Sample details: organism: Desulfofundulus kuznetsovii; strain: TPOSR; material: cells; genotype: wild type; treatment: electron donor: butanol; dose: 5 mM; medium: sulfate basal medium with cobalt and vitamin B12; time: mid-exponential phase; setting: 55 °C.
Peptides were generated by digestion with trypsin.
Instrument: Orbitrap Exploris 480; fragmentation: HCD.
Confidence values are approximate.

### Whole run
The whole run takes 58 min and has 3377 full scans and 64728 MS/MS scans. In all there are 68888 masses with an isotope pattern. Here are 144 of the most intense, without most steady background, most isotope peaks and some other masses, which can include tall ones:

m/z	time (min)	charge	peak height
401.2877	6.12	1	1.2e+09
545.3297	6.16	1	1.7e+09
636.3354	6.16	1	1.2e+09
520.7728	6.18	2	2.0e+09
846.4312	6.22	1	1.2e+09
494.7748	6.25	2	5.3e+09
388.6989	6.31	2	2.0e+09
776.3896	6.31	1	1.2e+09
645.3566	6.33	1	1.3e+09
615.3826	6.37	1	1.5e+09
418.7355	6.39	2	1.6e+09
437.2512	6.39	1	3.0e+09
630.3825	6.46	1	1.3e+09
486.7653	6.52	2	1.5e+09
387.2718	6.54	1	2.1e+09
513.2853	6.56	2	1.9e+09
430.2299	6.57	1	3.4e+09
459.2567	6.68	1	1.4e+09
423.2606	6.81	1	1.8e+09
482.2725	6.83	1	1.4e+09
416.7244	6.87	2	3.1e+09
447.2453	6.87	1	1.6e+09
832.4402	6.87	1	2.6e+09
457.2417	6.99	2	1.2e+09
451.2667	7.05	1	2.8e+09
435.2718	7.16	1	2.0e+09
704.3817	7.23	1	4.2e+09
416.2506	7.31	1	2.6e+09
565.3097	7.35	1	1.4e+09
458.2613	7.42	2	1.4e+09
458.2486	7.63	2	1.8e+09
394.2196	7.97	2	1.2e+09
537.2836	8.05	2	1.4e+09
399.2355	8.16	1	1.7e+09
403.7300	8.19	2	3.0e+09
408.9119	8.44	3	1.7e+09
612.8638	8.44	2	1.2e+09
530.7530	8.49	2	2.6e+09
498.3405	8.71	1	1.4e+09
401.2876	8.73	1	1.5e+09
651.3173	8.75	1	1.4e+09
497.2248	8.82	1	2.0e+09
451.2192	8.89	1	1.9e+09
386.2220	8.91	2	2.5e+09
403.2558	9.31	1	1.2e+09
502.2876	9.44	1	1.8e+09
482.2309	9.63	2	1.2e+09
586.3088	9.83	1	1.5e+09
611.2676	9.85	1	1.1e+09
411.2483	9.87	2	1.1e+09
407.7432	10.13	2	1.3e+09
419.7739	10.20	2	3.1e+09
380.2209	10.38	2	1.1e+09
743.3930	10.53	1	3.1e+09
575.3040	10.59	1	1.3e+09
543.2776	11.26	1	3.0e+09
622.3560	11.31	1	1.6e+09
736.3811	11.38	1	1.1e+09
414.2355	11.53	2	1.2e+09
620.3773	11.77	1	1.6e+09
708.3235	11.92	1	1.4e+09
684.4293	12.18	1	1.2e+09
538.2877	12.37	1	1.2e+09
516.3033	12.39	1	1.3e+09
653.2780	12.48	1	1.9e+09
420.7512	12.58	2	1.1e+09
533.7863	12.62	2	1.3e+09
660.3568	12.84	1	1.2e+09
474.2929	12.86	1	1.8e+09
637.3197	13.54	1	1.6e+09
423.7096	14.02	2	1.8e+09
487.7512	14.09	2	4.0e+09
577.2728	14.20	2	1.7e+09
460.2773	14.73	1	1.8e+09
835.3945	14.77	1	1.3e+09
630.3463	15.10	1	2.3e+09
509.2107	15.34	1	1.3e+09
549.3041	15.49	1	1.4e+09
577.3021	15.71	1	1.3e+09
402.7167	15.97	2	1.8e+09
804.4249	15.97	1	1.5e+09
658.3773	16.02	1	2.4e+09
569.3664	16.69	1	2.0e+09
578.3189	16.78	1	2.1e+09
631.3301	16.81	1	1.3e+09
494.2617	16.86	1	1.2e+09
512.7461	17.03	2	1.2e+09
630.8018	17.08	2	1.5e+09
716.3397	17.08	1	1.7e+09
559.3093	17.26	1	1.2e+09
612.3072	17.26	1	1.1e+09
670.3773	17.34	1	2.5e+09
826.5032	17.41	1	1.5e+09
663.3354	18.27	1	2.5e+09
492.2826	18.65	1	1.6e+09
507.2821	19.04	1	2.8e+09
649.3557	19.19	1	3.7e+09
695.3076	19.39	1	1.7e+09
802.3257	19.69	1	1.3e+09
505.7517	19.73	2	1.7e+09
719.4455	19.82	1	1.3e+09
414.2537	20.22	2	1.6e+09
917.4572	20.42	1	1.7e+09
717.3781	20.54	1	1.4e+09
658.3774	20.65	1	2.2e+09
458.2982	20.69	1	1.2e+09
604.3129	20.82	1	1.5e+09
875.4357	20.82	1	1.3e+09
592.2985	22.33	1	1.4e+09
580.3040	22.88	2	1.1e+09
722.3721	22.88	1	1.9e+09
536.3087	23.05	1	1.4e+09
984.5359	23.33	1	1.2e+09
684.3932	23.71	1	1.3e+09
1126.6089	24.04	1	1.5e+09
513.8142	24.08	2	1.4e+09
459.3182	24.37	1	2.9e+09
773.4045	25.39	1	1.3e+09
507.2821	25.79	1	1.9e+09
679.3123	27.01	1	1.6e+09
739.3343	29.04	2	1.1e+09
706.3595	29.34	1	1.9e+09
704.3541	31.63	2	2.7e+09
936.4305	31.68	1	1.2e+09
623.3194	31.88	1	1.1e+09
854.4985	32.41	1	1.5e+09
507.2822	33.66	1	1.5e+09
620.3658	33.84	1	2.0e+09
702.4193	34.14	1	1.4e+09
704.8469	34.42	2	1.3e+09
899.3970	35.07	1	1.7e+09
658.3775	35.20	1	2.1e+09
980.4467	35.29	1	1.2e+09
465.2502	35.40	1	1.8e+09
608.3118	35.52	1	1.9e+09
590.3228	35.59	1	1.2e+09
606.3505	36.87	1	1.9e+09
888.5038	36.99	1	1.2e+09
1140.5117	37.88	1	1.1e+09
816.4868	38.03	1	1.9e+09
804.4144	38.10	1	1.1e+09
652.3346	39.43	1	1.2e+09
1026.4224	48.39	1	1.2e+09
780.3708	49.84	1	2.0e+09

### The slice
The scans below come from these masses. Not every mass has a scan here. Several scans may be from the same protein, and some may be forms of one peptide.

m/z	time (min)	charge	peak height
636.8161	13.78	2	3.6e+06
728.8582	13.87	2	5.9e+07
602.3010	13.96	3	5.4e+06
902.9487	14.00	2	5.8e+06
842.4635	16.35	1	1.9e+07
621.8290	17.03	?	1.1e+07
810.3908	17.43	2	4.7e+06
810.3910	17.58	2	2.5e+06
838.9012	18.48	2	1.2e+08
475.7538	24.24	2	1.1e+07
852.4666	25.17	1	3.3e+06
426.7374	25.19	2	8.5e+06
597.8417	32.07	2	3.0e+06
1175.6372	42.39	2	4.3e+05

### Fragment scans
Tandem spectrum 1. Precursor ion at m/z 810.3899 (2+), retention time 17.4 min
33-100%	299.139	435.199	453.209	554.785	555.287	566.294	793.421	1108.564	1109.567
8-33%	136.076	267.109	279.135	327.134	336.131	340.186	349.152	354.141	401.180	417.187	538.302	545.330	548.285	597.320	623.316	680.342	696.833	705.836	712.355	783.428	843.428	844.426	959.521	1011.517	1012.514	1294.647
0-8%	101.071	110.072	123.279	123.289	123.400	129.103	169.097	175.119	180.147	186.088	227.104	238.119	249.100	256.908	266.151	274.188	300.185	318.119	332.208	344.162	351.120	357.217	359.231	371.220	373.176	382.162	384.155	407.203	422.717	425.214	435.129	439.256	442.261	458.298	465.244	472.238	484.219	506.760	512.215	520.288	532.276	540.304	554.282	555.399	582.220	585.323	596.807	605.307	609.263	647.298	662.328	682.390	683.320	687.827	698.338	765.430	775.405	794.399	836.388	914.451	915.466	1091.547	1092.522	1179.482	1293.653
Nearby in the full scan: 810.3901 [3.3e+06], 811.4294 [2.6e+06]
Peak identities:
* 175.119 = y1 +R
* 274.188 = y2 +V
* 532.276 = y4 +EE
* 647.298 = y5 +D
* 843.428 = y7 +PV
* 914.451 = y8 +A
* 1011.517 = y9 +P
* 1108.564 = y10 +P
* 554.785 = y10++
* 1293.653 = y12 +GQ
* 327.134 = b2 +YY
* 384.155 = b3 +G
* 512.215 = b4 +Q
* 609.263 = b5 +P
* 1091.547 = y10-NH3
* 299.139 = a2
* 484.219 = a4
* 266.151 = internal-PPA
* 349.152 = internal-YGQ
* 101.071 = Q immonium
* 136.076 = Y immonium
* 844.426 = y7 isotope
Leading candidate: YYGQPPAPVDEEVR
P(correct): 99%
Source protein: Oxaloacetate decarboxylase, alpha subunit (SAMN02745219_00413, A0A1M6BJ42, Desulfofundulus thermosubterraneus)

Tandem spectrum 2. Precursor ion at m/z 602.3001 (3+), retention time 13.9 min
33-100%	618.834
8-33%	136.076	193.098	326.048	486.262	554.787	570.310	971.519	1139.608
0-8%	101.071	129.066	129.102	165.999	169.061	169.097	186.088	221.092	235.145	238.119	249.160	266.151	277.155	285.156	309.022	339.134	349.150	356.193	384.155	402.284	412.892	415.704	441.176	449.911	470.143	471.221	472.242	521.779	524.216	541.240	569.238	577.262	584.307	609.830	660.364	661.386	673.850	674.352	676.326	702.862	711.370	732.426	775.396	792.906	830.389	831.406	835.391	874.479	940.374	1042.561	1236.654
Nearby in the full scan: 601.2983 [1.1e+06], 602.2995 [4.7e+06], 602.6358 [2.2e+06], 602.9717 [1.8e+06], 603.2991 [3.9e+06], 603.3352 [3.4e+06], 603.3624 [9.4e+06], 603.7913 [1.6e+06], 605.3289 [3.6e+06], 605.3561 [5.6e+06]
Peak identities:
* 402.284 = y3 +VRK
* 660.364 = y5 +EE
* 775.396 = y6 +D
* 874.479 = y7 +V
* 971.519 = y8 +P
* 486.262 = y8++
* 1042.561 = y9 +A
* 521.779 = y9++
* 1139.608 = y10 +P
* 570.310 = y10++
* 1236.654 = y11 +P
* 618.834 = y11++
* 711.370 = y13++ +GQ
* 792.906 = y14++ +Y
* 221.092 = b2 +GY
* 384.155 = b3 +Y
* 441.176 = b4 +G
* 569.238 = b5 +Q
* 129.102 = y1-H2O
* 609.830 = y11-H2O++
* 673.850 = y12-H2O++
* 674.352 = y12-NH3++
* 702.862 = y13-NH3++
* 193.098 = a2
* 541.240 = a5
* 169.097 = internal-PA
* 186.088 = internal-GQ
* 266.151 = internal-PPA
* 349.150 = internal-YGQ
* 101.071 = Q immonium
* 136.076 = Y immonium
Leading candidate: GYYGQPPAPVDEEVRK
P(correct): 99%
Source protein: Oxaloacetate decarboxylase, alpha subunit (SAMN02745219_00413, A0A1M6BJ42, Desulfofundulus thermosubterraneus)

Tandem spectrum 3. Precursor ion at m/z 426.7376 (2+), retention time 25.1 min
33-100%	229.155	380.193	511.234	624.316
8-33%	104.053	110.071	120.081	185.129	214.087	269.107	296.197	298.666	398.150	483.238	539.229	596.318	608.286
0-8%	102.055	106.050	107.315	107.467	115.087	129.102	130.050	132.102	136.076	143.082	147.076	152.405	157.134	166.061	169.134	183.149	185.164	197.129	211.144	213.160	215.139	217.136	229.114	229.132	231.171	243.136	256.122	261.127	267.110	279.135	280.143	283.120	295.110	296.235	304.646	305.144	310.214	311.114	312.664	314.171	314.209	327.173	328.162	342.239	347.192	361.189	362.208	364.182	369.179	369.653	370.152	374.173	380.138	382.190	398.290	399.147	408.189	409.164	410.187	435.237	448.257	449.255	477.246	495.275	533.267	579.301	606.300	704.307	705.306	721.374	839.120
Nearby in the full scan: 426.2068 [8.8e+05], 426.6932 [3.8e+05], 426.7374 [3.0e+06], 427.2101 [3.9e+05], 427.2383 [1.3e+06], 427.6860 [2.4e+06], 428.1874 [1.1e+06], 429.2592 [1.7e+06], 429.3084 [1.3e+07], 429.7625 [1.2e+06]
Peak identities:
* 132.102 = y1 +I
* 229.155 = y2 +P
* 342.239 = y3 +L
* 243.136 = b2 +IE
* 380.193 = b3 +H
* 511.234 = b4 +M
* 256.122 = b4++
* 624.316 = b5 +L
* 312.664 = b5++
* 721.374 = b6 +P
* 361.189 = b6++
* 211.144 = y2-H2O
* 606.300 = b5-H2O
* 215.139 = a2
* 483.238 = a4
* 267.110 = internal-EH
* 269.107 = internal-HM
* 380.138 = internal-EHM-H2O
* 382.190 = internal-HML
* 398.150 = internal-EHM
* 102.055 = E immonium
* 104.053 = M immonium
* 110.071 = H immonium
Leading candidate: IEHMLPI
P(correct): 85%
Source protein: Oxaloacetate decarboxylase, alpha subunit (SAMN02745219_00413, A0A1M6BJ42, Desulfofundulus thermosubterraneus)

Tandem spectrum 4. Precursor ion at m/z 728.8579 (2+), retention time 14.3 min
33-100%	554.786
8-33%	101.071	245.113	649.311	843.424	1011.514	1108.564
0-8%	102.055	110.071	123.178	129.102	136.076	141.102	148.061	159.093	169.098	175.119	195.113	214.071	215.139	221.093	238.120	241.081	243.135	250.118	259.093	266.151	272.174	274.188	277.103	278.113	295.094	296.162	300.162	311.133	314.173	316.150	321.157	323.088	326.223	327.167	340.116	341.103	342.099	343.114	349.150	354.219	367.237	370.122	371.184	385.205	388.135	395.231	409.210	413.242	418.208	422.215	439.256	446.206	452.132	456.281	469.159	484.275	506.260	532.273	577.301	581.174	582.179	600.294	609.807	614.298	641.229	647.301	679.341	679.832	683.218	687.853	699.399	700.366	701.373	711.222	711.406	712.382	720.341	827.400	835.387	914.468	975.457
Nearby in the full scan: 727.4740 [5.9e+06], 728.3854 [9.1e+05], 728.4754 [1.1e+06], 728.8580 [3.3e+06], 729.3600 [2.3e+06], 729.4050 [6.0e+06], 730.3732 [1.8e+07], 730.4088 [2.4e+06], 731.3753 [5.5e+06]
Compared with scan 1, this peptide measures about 163.06 Da lighter. Shared peaks include scan 1's y2, y4, y5, y7, y8, y9, y10 and y10++. Shifted by that mass: that scan's b3 to 221.093 (b2 here), b4 to 349.150 (b3 here), b5 to 446.206 (b4 here).
Peak identities:
* 175.119 = y1 +R
* 274.188 = y2 +V
* 532.273 = y4 +EE
* 647.301 = y5 +D
* 843.424 = y7 +PV
* 422.215 = y7++
* 914.468 = y8 +A
* 1011.514 = y9 +P
* 506.260 = y9++
* 1108.564 = y10 +P
* 554.786 = y10++
* 221.093 = b2 +YG
* 349.150 = b3 +Q
* 446.206 = b4 +P
* 614.298 = b6 +PA
* 609.807 = y11-H2O++
* 321.157 = a3
* 418.208 = a4
* 720.341 = p-NH3++
* 141.102 = internal-PA-CO
* 169.098 = internal-PA
* 195.113 = internal-PP
* 241.081 = internal-EE-H2O
* 259.093 = internal-EE
* 266.151 = internal-PPA
* 577.301 = internal-PPAPVD
* 101.071 = Q immonium
* 102.055 = E immonium
* 136.076 = Y immonium
Leading candidate: YGQPPAPVDEEVR
P(correct): 99%
Source protein: Oxaloacetate decarboxylase, alpha subunit (SAMN02745219_00413, A0A1M6BJ42, Desulfofundulus thermosubterraneus)

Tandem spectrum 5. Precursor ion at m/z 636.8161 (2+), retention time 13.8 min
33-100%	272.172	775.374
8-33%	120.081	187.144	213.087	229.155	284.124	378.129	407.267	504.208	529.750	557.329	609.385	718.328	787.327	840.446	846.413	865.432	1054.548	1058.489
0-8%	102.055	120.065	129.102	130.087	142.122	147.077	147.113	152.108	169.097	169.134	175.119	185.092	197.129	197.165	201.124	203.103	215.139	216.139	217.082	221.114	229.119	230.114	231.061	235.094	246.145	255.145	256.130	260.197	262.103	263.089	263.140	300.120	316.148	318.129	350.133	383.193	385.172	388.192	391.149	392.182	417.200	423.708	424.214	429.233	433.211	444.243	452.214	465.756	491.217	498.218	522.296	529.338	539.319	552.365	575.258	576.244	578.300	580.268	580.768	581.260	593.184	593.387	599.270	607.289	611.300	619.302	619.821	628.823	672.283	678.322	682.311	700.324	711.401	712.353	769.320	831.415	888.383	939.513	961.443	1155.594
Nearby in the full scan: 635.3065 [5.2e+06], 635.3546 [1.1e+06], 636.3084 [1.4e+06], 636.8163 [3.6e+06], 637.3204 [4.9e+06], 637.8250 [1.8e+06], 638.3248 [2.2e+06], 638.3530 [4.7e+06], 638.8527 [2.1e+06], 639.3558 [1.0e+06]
Peak identities:
* 175.119 = y1 +R
* 272.172 = y2 +P
* 607.289 = y5 +GYD
* 678.322 = y6 +A
* 775.374 = y7 +P
* 388.192 = y7++
* 846.413 = y8 +A
* 423.708 = y8++
* 961.443 = y9 +D
* 1058.489 = y10 +P
* 529.750 = y10++
* 580.268 = y11++ +T
* 215.139 = b2 +LT
* 255.145 = y2-NH3
* 197.129 = b2-H2O
* 187.144 = a2
* 284.124 = internal-PDA
* 385.172 = internal-TPDA
* 452.214 = internal-PDAPA
* 504.208 = internal-PAGYD
Leading candidate: LTPDAPAGYDPR
P(correct): 99%
Source protein: Uncharacterized protein, PH0010 family/AmmeMemoRadiSam system protein A/AmmeMemoRadiSam system protein B (SAMN02745219_01822, A0A1M6GT29, Desulfofundulus thermosubterraneus)

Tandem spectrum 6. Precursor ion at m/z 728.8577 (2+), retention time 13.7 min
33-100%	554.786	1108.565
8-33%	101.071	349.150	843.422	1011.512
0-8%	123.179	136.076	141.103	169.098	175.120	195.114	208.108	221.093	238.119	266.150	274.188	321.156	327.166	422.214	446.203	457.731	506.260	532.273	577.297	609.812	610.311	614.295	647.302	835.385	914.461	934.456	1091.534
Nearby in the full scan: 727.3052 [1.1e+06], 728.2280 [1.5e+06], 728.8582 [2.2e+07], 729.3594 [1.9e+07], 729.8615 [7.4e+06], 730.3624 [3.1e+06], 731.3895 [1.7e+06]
Same precursor as scan 4. The peaks in common include scan 4's y5, y7, y7++, y8, y9, y9++, y10 and y10++.
Peak identities:
* 175.120 = y1 +R
* 274.188 = y2 +V
* 532.273 = y4 +EE
* 647.302 = y5 +D
* 843.422 = y7 +PV
* 422.214 = y7++
* 914.461 = y8 +A
* 457.731 = y8++
* 1011.512 = y9 +P
* 506.260 = y9++
* 1108.565 = y10 +P
* 554.786 = y10++
* 221.093 = b2 +YG
* 349.150 = b3 +Q
* 446.203 = b4 +P
* 614.295 = b6 +PA
* 1091.534 = y10-NH3
* 609.812 = y11-H2O++
* 321.156 = a3
* 141.103 = internal-PA-CO
* 169.098 = internal-PA
* 195.114 = internal-PP
* 266.150 = internal-PPA
* 577.297 = internal-PPAPVD
* 101.071 = Q immonium
* 136.076 = Y immonium
* 610.311 = y11-H2O++ isotope
Leading candidate: YGQPPAPVDEEVR
P(correct): 99%
Source protein: Oxaloacetate decarboxylase, alpha subunit (SAMN02745219_00413, A0A1M6BJ42, Desulfofundulus thermosubterraneus)

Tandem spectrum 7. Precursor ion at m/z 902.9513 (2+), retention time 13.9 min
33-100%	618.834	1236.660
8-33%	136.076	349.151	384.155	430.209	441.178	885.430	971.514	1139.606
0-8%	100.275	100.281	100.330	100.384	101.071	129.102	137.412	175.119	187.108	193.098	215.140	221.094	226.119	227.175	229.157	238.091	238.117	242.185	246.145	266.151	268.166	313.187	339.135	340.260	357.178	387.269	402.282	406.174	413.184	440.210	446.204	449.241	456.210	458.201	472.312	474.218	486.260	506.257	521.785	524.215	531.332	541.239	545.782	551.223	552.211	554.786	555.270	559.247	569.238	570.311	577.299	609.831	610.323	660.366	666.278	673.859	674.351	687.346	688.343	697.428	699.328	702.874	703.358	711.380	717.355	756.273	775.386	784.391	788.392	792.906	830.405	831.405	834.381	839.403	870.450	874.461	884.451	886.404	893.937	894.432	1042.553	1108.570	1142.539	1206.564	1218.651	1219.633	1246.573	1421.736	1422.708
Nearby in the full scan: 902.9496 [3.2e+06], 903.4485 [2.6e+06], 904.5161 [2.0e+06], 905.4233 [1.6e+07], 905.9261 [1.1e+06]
Same neutral mass as scan 2, in a different charge state and at about the same time. The peaks in common include scan 2's y9, y9++, y10, y10++, y11, y11++, y13++ and y14++.
Peak identities:
* 402.282 = y3 +VRK
* 531.332 = y4 +E
* 660.366 = y5 +E
* 775.386 = y6 +D
* 874.461 = y7 +V
* 971.514 = y8 +P
* 486.260 = y8++
* 1042.553 = y9 +A
* 521.785 = y9++
* 1139.606 = y10 +P
* 570.311 = y10++
* 1236.660 = y11 +P
* 618.834 = y11++
* 1421.736 = y13 +GQ
* 711.380 = y13++
* 792.906 = y14++ +Y
* 221.094 = b2 +GY
* 384.155 = b3 +Y
* 441.178 = b4 +G
* 569.238 = b5 +Q
* 666.278 = b6 +P
* 834.381 = b8 +PA
* 129.102 = y1-H2O
* 1218.651 = y11-H2O
* 1219.633 = y11-NH3
* 609.831 = y11-H2O++
* 610.323 = y11-NH3++
* 673.859 = y12-H2O++
* 674.351 = y12-NH3++
* 784.391 = y14-NH3++
* 551.223 = b5-H2O
* 552.211 = b5-NH3
* 193.098 = a2
* 413.184 = a4
* 541.239 = a5
* 893.937 = p-H2O++
* 894.432 = p-NH3++
* 226.119 = internal-QP
* 266.151 = internal-PPA
* 268.166 = internal-APV
* 349.151 = internal-YGQ
* 446.204 = internal-YGQP
* 577.299 = internal-PPAPVD
* 101.071 = Q immonium
* 136.076 = Y immonium
Leading candidate: GYYGQPPAPVDEEVRK
P(correct): 99%
Source protein: Oxaloacetate decarboxylase, alpha subunit (SAMN02745219_00413, A0A1M6BJ42, Desulfofundulus thermosubterraneus)

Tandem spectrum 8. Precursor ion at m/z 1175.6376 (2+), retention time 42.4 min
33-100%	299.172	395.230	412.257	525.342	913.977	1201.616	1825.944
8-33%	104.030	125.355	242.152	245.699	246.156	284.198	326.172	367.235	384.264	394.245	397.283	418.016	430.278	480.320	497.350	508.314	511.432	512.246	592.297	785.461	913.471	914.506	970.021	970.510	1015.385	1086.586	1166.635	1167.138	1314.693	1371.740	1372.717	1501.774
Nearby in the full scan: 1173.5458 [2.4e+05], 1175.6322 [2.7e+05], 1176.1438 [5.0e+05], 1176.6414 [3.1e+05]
Peak identities:
* 246.156 = y2 +AR
* 430.278 = y4 +AI
* 785.461 = y7 +QQV
* 914.506 = y8 +E
* 1086.586 = y10 +TA
* 1201.616 = y11 +D
* 1314.693 = y12 +I
* 1371.740 = y13 +G
* 1825.944 = y17
* 913.471 = y17++
* 970.021 = y18++ +L
* 299.172 = b3 +QGL
* 412.257 = b4 +L
* 525.342 = b5 +L
* 592.297 = y11-H2O++
* 394.245 = b4-H2O
* 395.230 = b4-NH3
* 508.314 = b5-NH3
* 384.264 = a4
* 1166.635 = p-H2O++
* 1167.138 = p-NH3++
* 284.198 = internal-GLL
* 326.172 = internal-LPD
* 397.283 = internal-GLLL
* 913.977 = y17++ isotope
Leading candidate: QGLLLPDLEGIDTAEQQVAIAR
P(correct): 99%
Source protein: Uncharacterized protein, PH0010 family/AmmeMemoRadiSam system protein A/AmmeMemoRadiSam system protein B (SAMN02745219_01822, A0A1M6GT29, Desulfofundulus thermosubterraneus)

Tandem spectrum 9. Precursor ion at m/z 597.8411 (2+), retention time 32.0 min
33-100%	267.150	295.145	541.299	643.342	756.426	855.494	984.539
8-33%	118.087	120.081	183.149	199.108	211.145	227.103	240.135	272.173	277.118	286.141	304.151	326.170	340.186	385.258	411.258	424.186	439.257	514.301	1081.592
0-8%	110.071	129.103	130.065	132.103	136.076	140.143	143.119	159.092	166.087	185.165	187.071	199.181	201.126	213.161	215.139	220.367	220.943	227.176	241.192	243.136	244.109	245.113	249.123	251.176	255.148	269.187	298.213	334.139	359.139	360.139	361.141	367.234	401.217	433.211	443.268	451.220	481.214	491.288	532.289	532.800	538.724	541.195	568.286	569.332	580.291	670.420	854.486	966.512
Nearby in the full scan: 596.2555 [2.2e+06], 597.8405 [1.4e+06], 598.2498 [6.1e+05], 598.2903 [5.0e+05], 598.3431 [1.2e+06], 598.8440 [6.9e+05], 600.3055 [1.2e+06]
Peak identities:
* 272.173 = y2 +PR
* 385.258 = y3 +L
* 514.301 = y4 +E
* 643.342 = y5 +E
* 756.426 = y6 +L
* 855.494 = y7 +V
* 984.539 = y8 +E
* 1081.592 = y9 +P
* 541.299 = y9++
* 211.145 = b2 +LP
* 340.186 = b3 +E
* 439.257 = b4 +V
* 255.148 = y2-NH3
* 532.289 = y9-H2O++
* 183.149 = a2
* 411.258 = a4
* 185.165 = internal-VL-CO
* 199.108 = internal-PE-CO
* 213.161 = internal-VL
* 215.139 = internal-LE-CO
* 227.103 = internal-PE
* 243.136 = internal-LE
* 326.170 = internal-PEV
Leading candidate: LPEVLEELPR
P(correct): 80%
Next best: LPEVLEEIPR (prob. 15%)
Leucine and isoleucine cannot be told apart here.
Source protein: Oxaloacetate decarboxylase, alpha subunit (SAMN02745219_00413, A0A1M6BJ42, Desulfofundulus thermosubterraneus)

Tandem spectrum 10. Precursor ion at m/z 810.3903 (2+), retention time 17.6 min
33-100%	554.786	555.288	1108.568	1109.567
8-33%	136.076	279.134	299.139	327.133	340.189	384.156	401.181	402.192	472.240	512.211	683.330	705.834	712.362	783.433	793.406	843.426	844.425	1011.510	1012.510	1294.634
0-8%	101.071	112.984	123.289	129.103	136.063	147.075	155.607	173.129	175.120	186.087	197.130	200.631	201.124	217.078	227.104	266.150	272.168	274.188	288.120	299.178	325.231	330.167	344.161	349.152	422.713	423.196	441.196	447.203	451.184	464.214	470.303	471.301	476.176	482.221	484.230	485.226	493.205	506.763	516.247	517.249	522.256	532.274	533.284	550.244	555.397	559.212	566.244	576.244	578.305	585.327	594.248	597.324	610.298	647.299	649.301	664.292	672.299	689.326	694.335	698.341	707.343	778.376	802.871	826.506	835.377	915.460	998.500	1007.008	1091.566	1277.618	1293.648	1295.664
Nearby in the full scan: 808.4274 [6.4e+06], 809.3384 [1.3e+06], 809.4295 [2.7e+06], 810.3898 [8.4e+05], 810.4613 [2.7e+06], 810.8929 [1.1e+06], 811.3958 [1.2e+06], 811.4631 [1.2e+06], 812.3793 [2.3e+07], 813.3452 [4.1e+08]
The same precursor as scan 1 and at about the same time. The peaks in common include that scan's y2, y4, y5, y7, y9, y10, y10++ and y12.
Peak identities:
* 175.120 = y1 +R
* 274.188 = y2 +V
* 532.274 = y4 +EE
* 647.299 = y5 +D
* 843.426 = y7 +PV
* 1011.510 = y9 +PA
* 1108.568 = y10 +P
* 554.786 = y10++
* 1293.648 = y12 +GQ
* 327.133 = b2 +YY
* 384.156 = b3 +G
* 512.211 = b4 +Q
* 610.298 = y11-NH3++
* 299.139 = a2
* 266.150 = internal-PPA
* 349.152 = internal-YGQ
* 441.196 = internal-PVDE
* 101.071 = Q immonium
* 136.076 = Y immonium
Leading candidate: YYGQPPAPVDEEVR
P(correct): 99%
Source protein: Oxaloacetate decarboxylase, alpha subunit (SAMN02745219_00413, A0A1M6BJ42, Desulfofundulus thermosubterraneus)

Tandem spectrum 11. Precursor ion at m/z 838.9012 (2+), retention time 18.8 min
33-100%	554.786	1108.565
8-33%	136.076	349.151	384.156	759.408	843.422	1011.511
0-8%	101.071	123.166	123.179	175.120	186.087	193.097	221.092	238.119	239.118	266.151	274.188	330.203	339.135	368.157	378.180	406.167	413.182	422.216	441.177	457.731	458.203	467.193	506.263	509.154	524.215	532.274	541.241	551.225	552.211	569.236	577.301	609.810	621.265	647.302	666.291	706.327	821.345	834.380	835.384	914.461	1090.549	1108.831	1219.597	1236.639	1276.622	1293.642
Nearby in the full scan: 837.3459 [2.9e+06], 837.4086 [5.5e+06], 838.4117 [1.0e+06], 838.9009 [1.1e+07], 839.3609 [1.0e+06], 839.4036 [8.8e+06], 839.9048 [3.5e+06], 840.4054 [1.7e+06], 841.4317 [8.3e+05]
Against scan 10, the neutral mass is about 57.02 Da heavier. Shared peaks include scan 10's y2, y4, y5, y7, y9, y10, y10++ and y12. Moved by the same mass: scan 10's b2 to 384.156 (b3 here), b3 to 441.177 (b4 here), b4 to 569.236 (b5 here).
Peak identities:
* 175.120 = y1 +R
* 274.188 = y2 +V
* 532.274 = y4 +EE
* 647.302 = y5 +D
* 843.422 = y7 +PV
* 422.216 = y7++
* 914.461 = y8 +A
* 457.731 = y8++
* 1011.511 = y9 +P
* 506.263 = y9++
* 1108.565 = y10 +P
* 554.786 = y10++
* 1293.642 = y12 +GQ
* 221.092 = b2 +GY
* 384.156 = b3 +Y
* 441.177 = b4 +G
* 569.236 = b5 +Q
* 666.291 = b6 +P
* 834.380 = b8 +PA
* 1090.549 = y10-H2O
* 1219.597 = y11-NH3
* 609.810 = y11-H2O++
* 1276.622 = y12-NH3
* 551.225 = b5-H2O
* 552.211 = b5-NH3
* 193.097 = a2
* 413.182 = a4
* 541.241 = a5
* 186.087 = internal-GQ
* 266.151 = internal-PPA
* 349.151 = internal-YGQ
* 577.301 = internal-PPAPVD
* 101.071 = Q immonium
* 136.076 = Y immonium
Leading candidate: GYYGQPPAPVDEEVR
P(correct): 99%
Source protein: Oxaloacetate decarboxylase, alpha subunit (SAMN02745219_00413, A0A1M6BJ42, Desulfofundulus thermosubterraneus)

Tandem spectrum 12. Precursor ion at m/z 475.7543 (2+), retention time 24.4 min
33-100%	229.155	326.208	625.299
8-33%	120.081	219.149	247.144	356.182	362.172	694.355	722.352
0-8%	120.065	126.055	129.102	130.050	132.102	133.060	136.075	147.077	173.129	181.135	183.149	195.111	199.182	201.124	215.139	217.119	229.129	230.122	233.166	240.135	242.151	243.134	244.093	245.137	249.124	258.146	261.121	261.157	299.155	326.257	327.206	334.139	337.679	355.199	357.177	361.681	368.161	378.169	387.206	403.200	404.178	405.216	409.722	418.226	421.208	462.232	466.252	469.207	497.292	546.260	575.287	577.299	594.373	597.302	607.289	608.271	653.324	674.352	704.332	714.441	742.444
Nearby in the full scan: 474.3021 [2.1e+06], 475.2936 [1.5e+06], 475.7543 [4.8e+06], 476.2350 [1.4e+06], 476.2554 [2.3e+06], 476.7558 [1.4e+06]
Peak identities:
* 132.102 = y1 +L
* 229.155 = y2 +P
* 326.208 = y3 +P
* 258.146 = b2 +KE
* 405.216 = b3 +F
* 462.232 = b4 +G
* 625.299 = b5 +Y
* 722.352 = b6 +P
* 361.681 = b6++
* 240.135 = b2-H2O
* 387.206 = b3-H2O
* 607.289 = b5-H2O
* 608.271 = b5-NH3
* 597.302 = a5
* 694.355 = a6
* 195.111 = internal-PP
* 334.139 = internal-EFG
* 368.161 = internal-FGY
* 120.081 = F immonium
* 136.075 = Y immonium
Leading candidate: KEFGYPPL
P(correct): 99%
Source protein: Oxaloacetate decarboxylase, alpha subunit (SAMN02745219_00413, A0A1M6BJ42, Desulfofundulus thermosubterraneus)

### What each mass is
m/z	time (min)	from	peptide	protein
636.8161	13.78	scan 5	LTPDAPAGYDPR	Uncharacterized protein, PH0010 family/AmmeMemoRadiSam system protein A/AmmeMemoRadiSam system protein B (A0A1M6GT29)
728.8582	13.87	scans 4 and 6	YGQPPAPVDEEVR	Oxaloacetate decarboxylase, alpha subunit (A0A1M6BJ42)
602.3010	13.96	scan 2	GYYGQPPAPVDEEVRK	Oxaloacetate decarboxylase, alpha subunit (A0A1M6BJ42)
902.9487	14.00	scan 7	GYYGQPPAPVDEEVRK	Oxaloacetate decarboxylase, alpha subunit (A0A1M6BJ42)
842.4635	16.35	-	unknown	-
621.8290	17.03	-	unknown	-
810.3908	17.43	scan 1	YYGQPPAPVDEEVR	Oxaloacetate decarboxylase, alpha subunit (A0A1M6BJ42)
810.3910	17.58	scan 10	YYGQPPAPVDEEVR	Oxaloacetate decarboxylase, alpha subunit (A0A1M6BJ42)
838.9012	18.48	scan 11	GYYGQPPAPVDEEVR	Oxaloacetate decarboxylase, alpha subunit (A0A1M6BJ42)
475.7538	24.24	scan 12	KEFGYPPL	Oxaloacetate decarboxylase, alpha subunit (A0A1M6BJ42)
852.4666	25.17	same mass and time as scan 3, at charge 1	IEHMLPI	Oxaloacetate decarboxylase, alpha subunit (A0A1M6BJ42)
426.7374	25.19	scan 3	IEHMLPI	Oxaloacetate decarboxylase, alpha subunit (A0A1M6BJ42)
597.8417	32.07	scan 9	LPEVLEELPR (I or L uncertain)	Oxaloacetate decarboxylase, alpha subunit (A0A1M6BJ42)
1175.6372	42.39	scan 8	QGLLLPDLEGIDTAEQQVAIAR	Uncharacterized protein, PH0010 family/AmmeMemoRadiSam system protein A/AmmeMemoRadiSam system protein B (A0A1M6GT29)

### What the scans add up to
- Scans 1, 2, 3, 4, 6, 7, 9, 10, 11 and 12: 7 peptides of Oxaloacetate decarboxylase, alpha subunit (SAMN02745219_00413, A0A1M6BJ42, Desulfofundulus thermosubterraneus). These scans cover residues 28-34, 319-328, 331-338 and 372-387 of its 463 residues.
- Scans 5 and 8: 2 peptides of Uncharacterized protein, PH0010 family/AmmeMemoRadiSam system protein A/AmmeMemoRadiSam system protein B (SAMN02745219_01822, A0A1M6GT29, Desulfofundulus thermosubterraneus). These scans cover residues 188-199 and 424-445 of its 467 residues.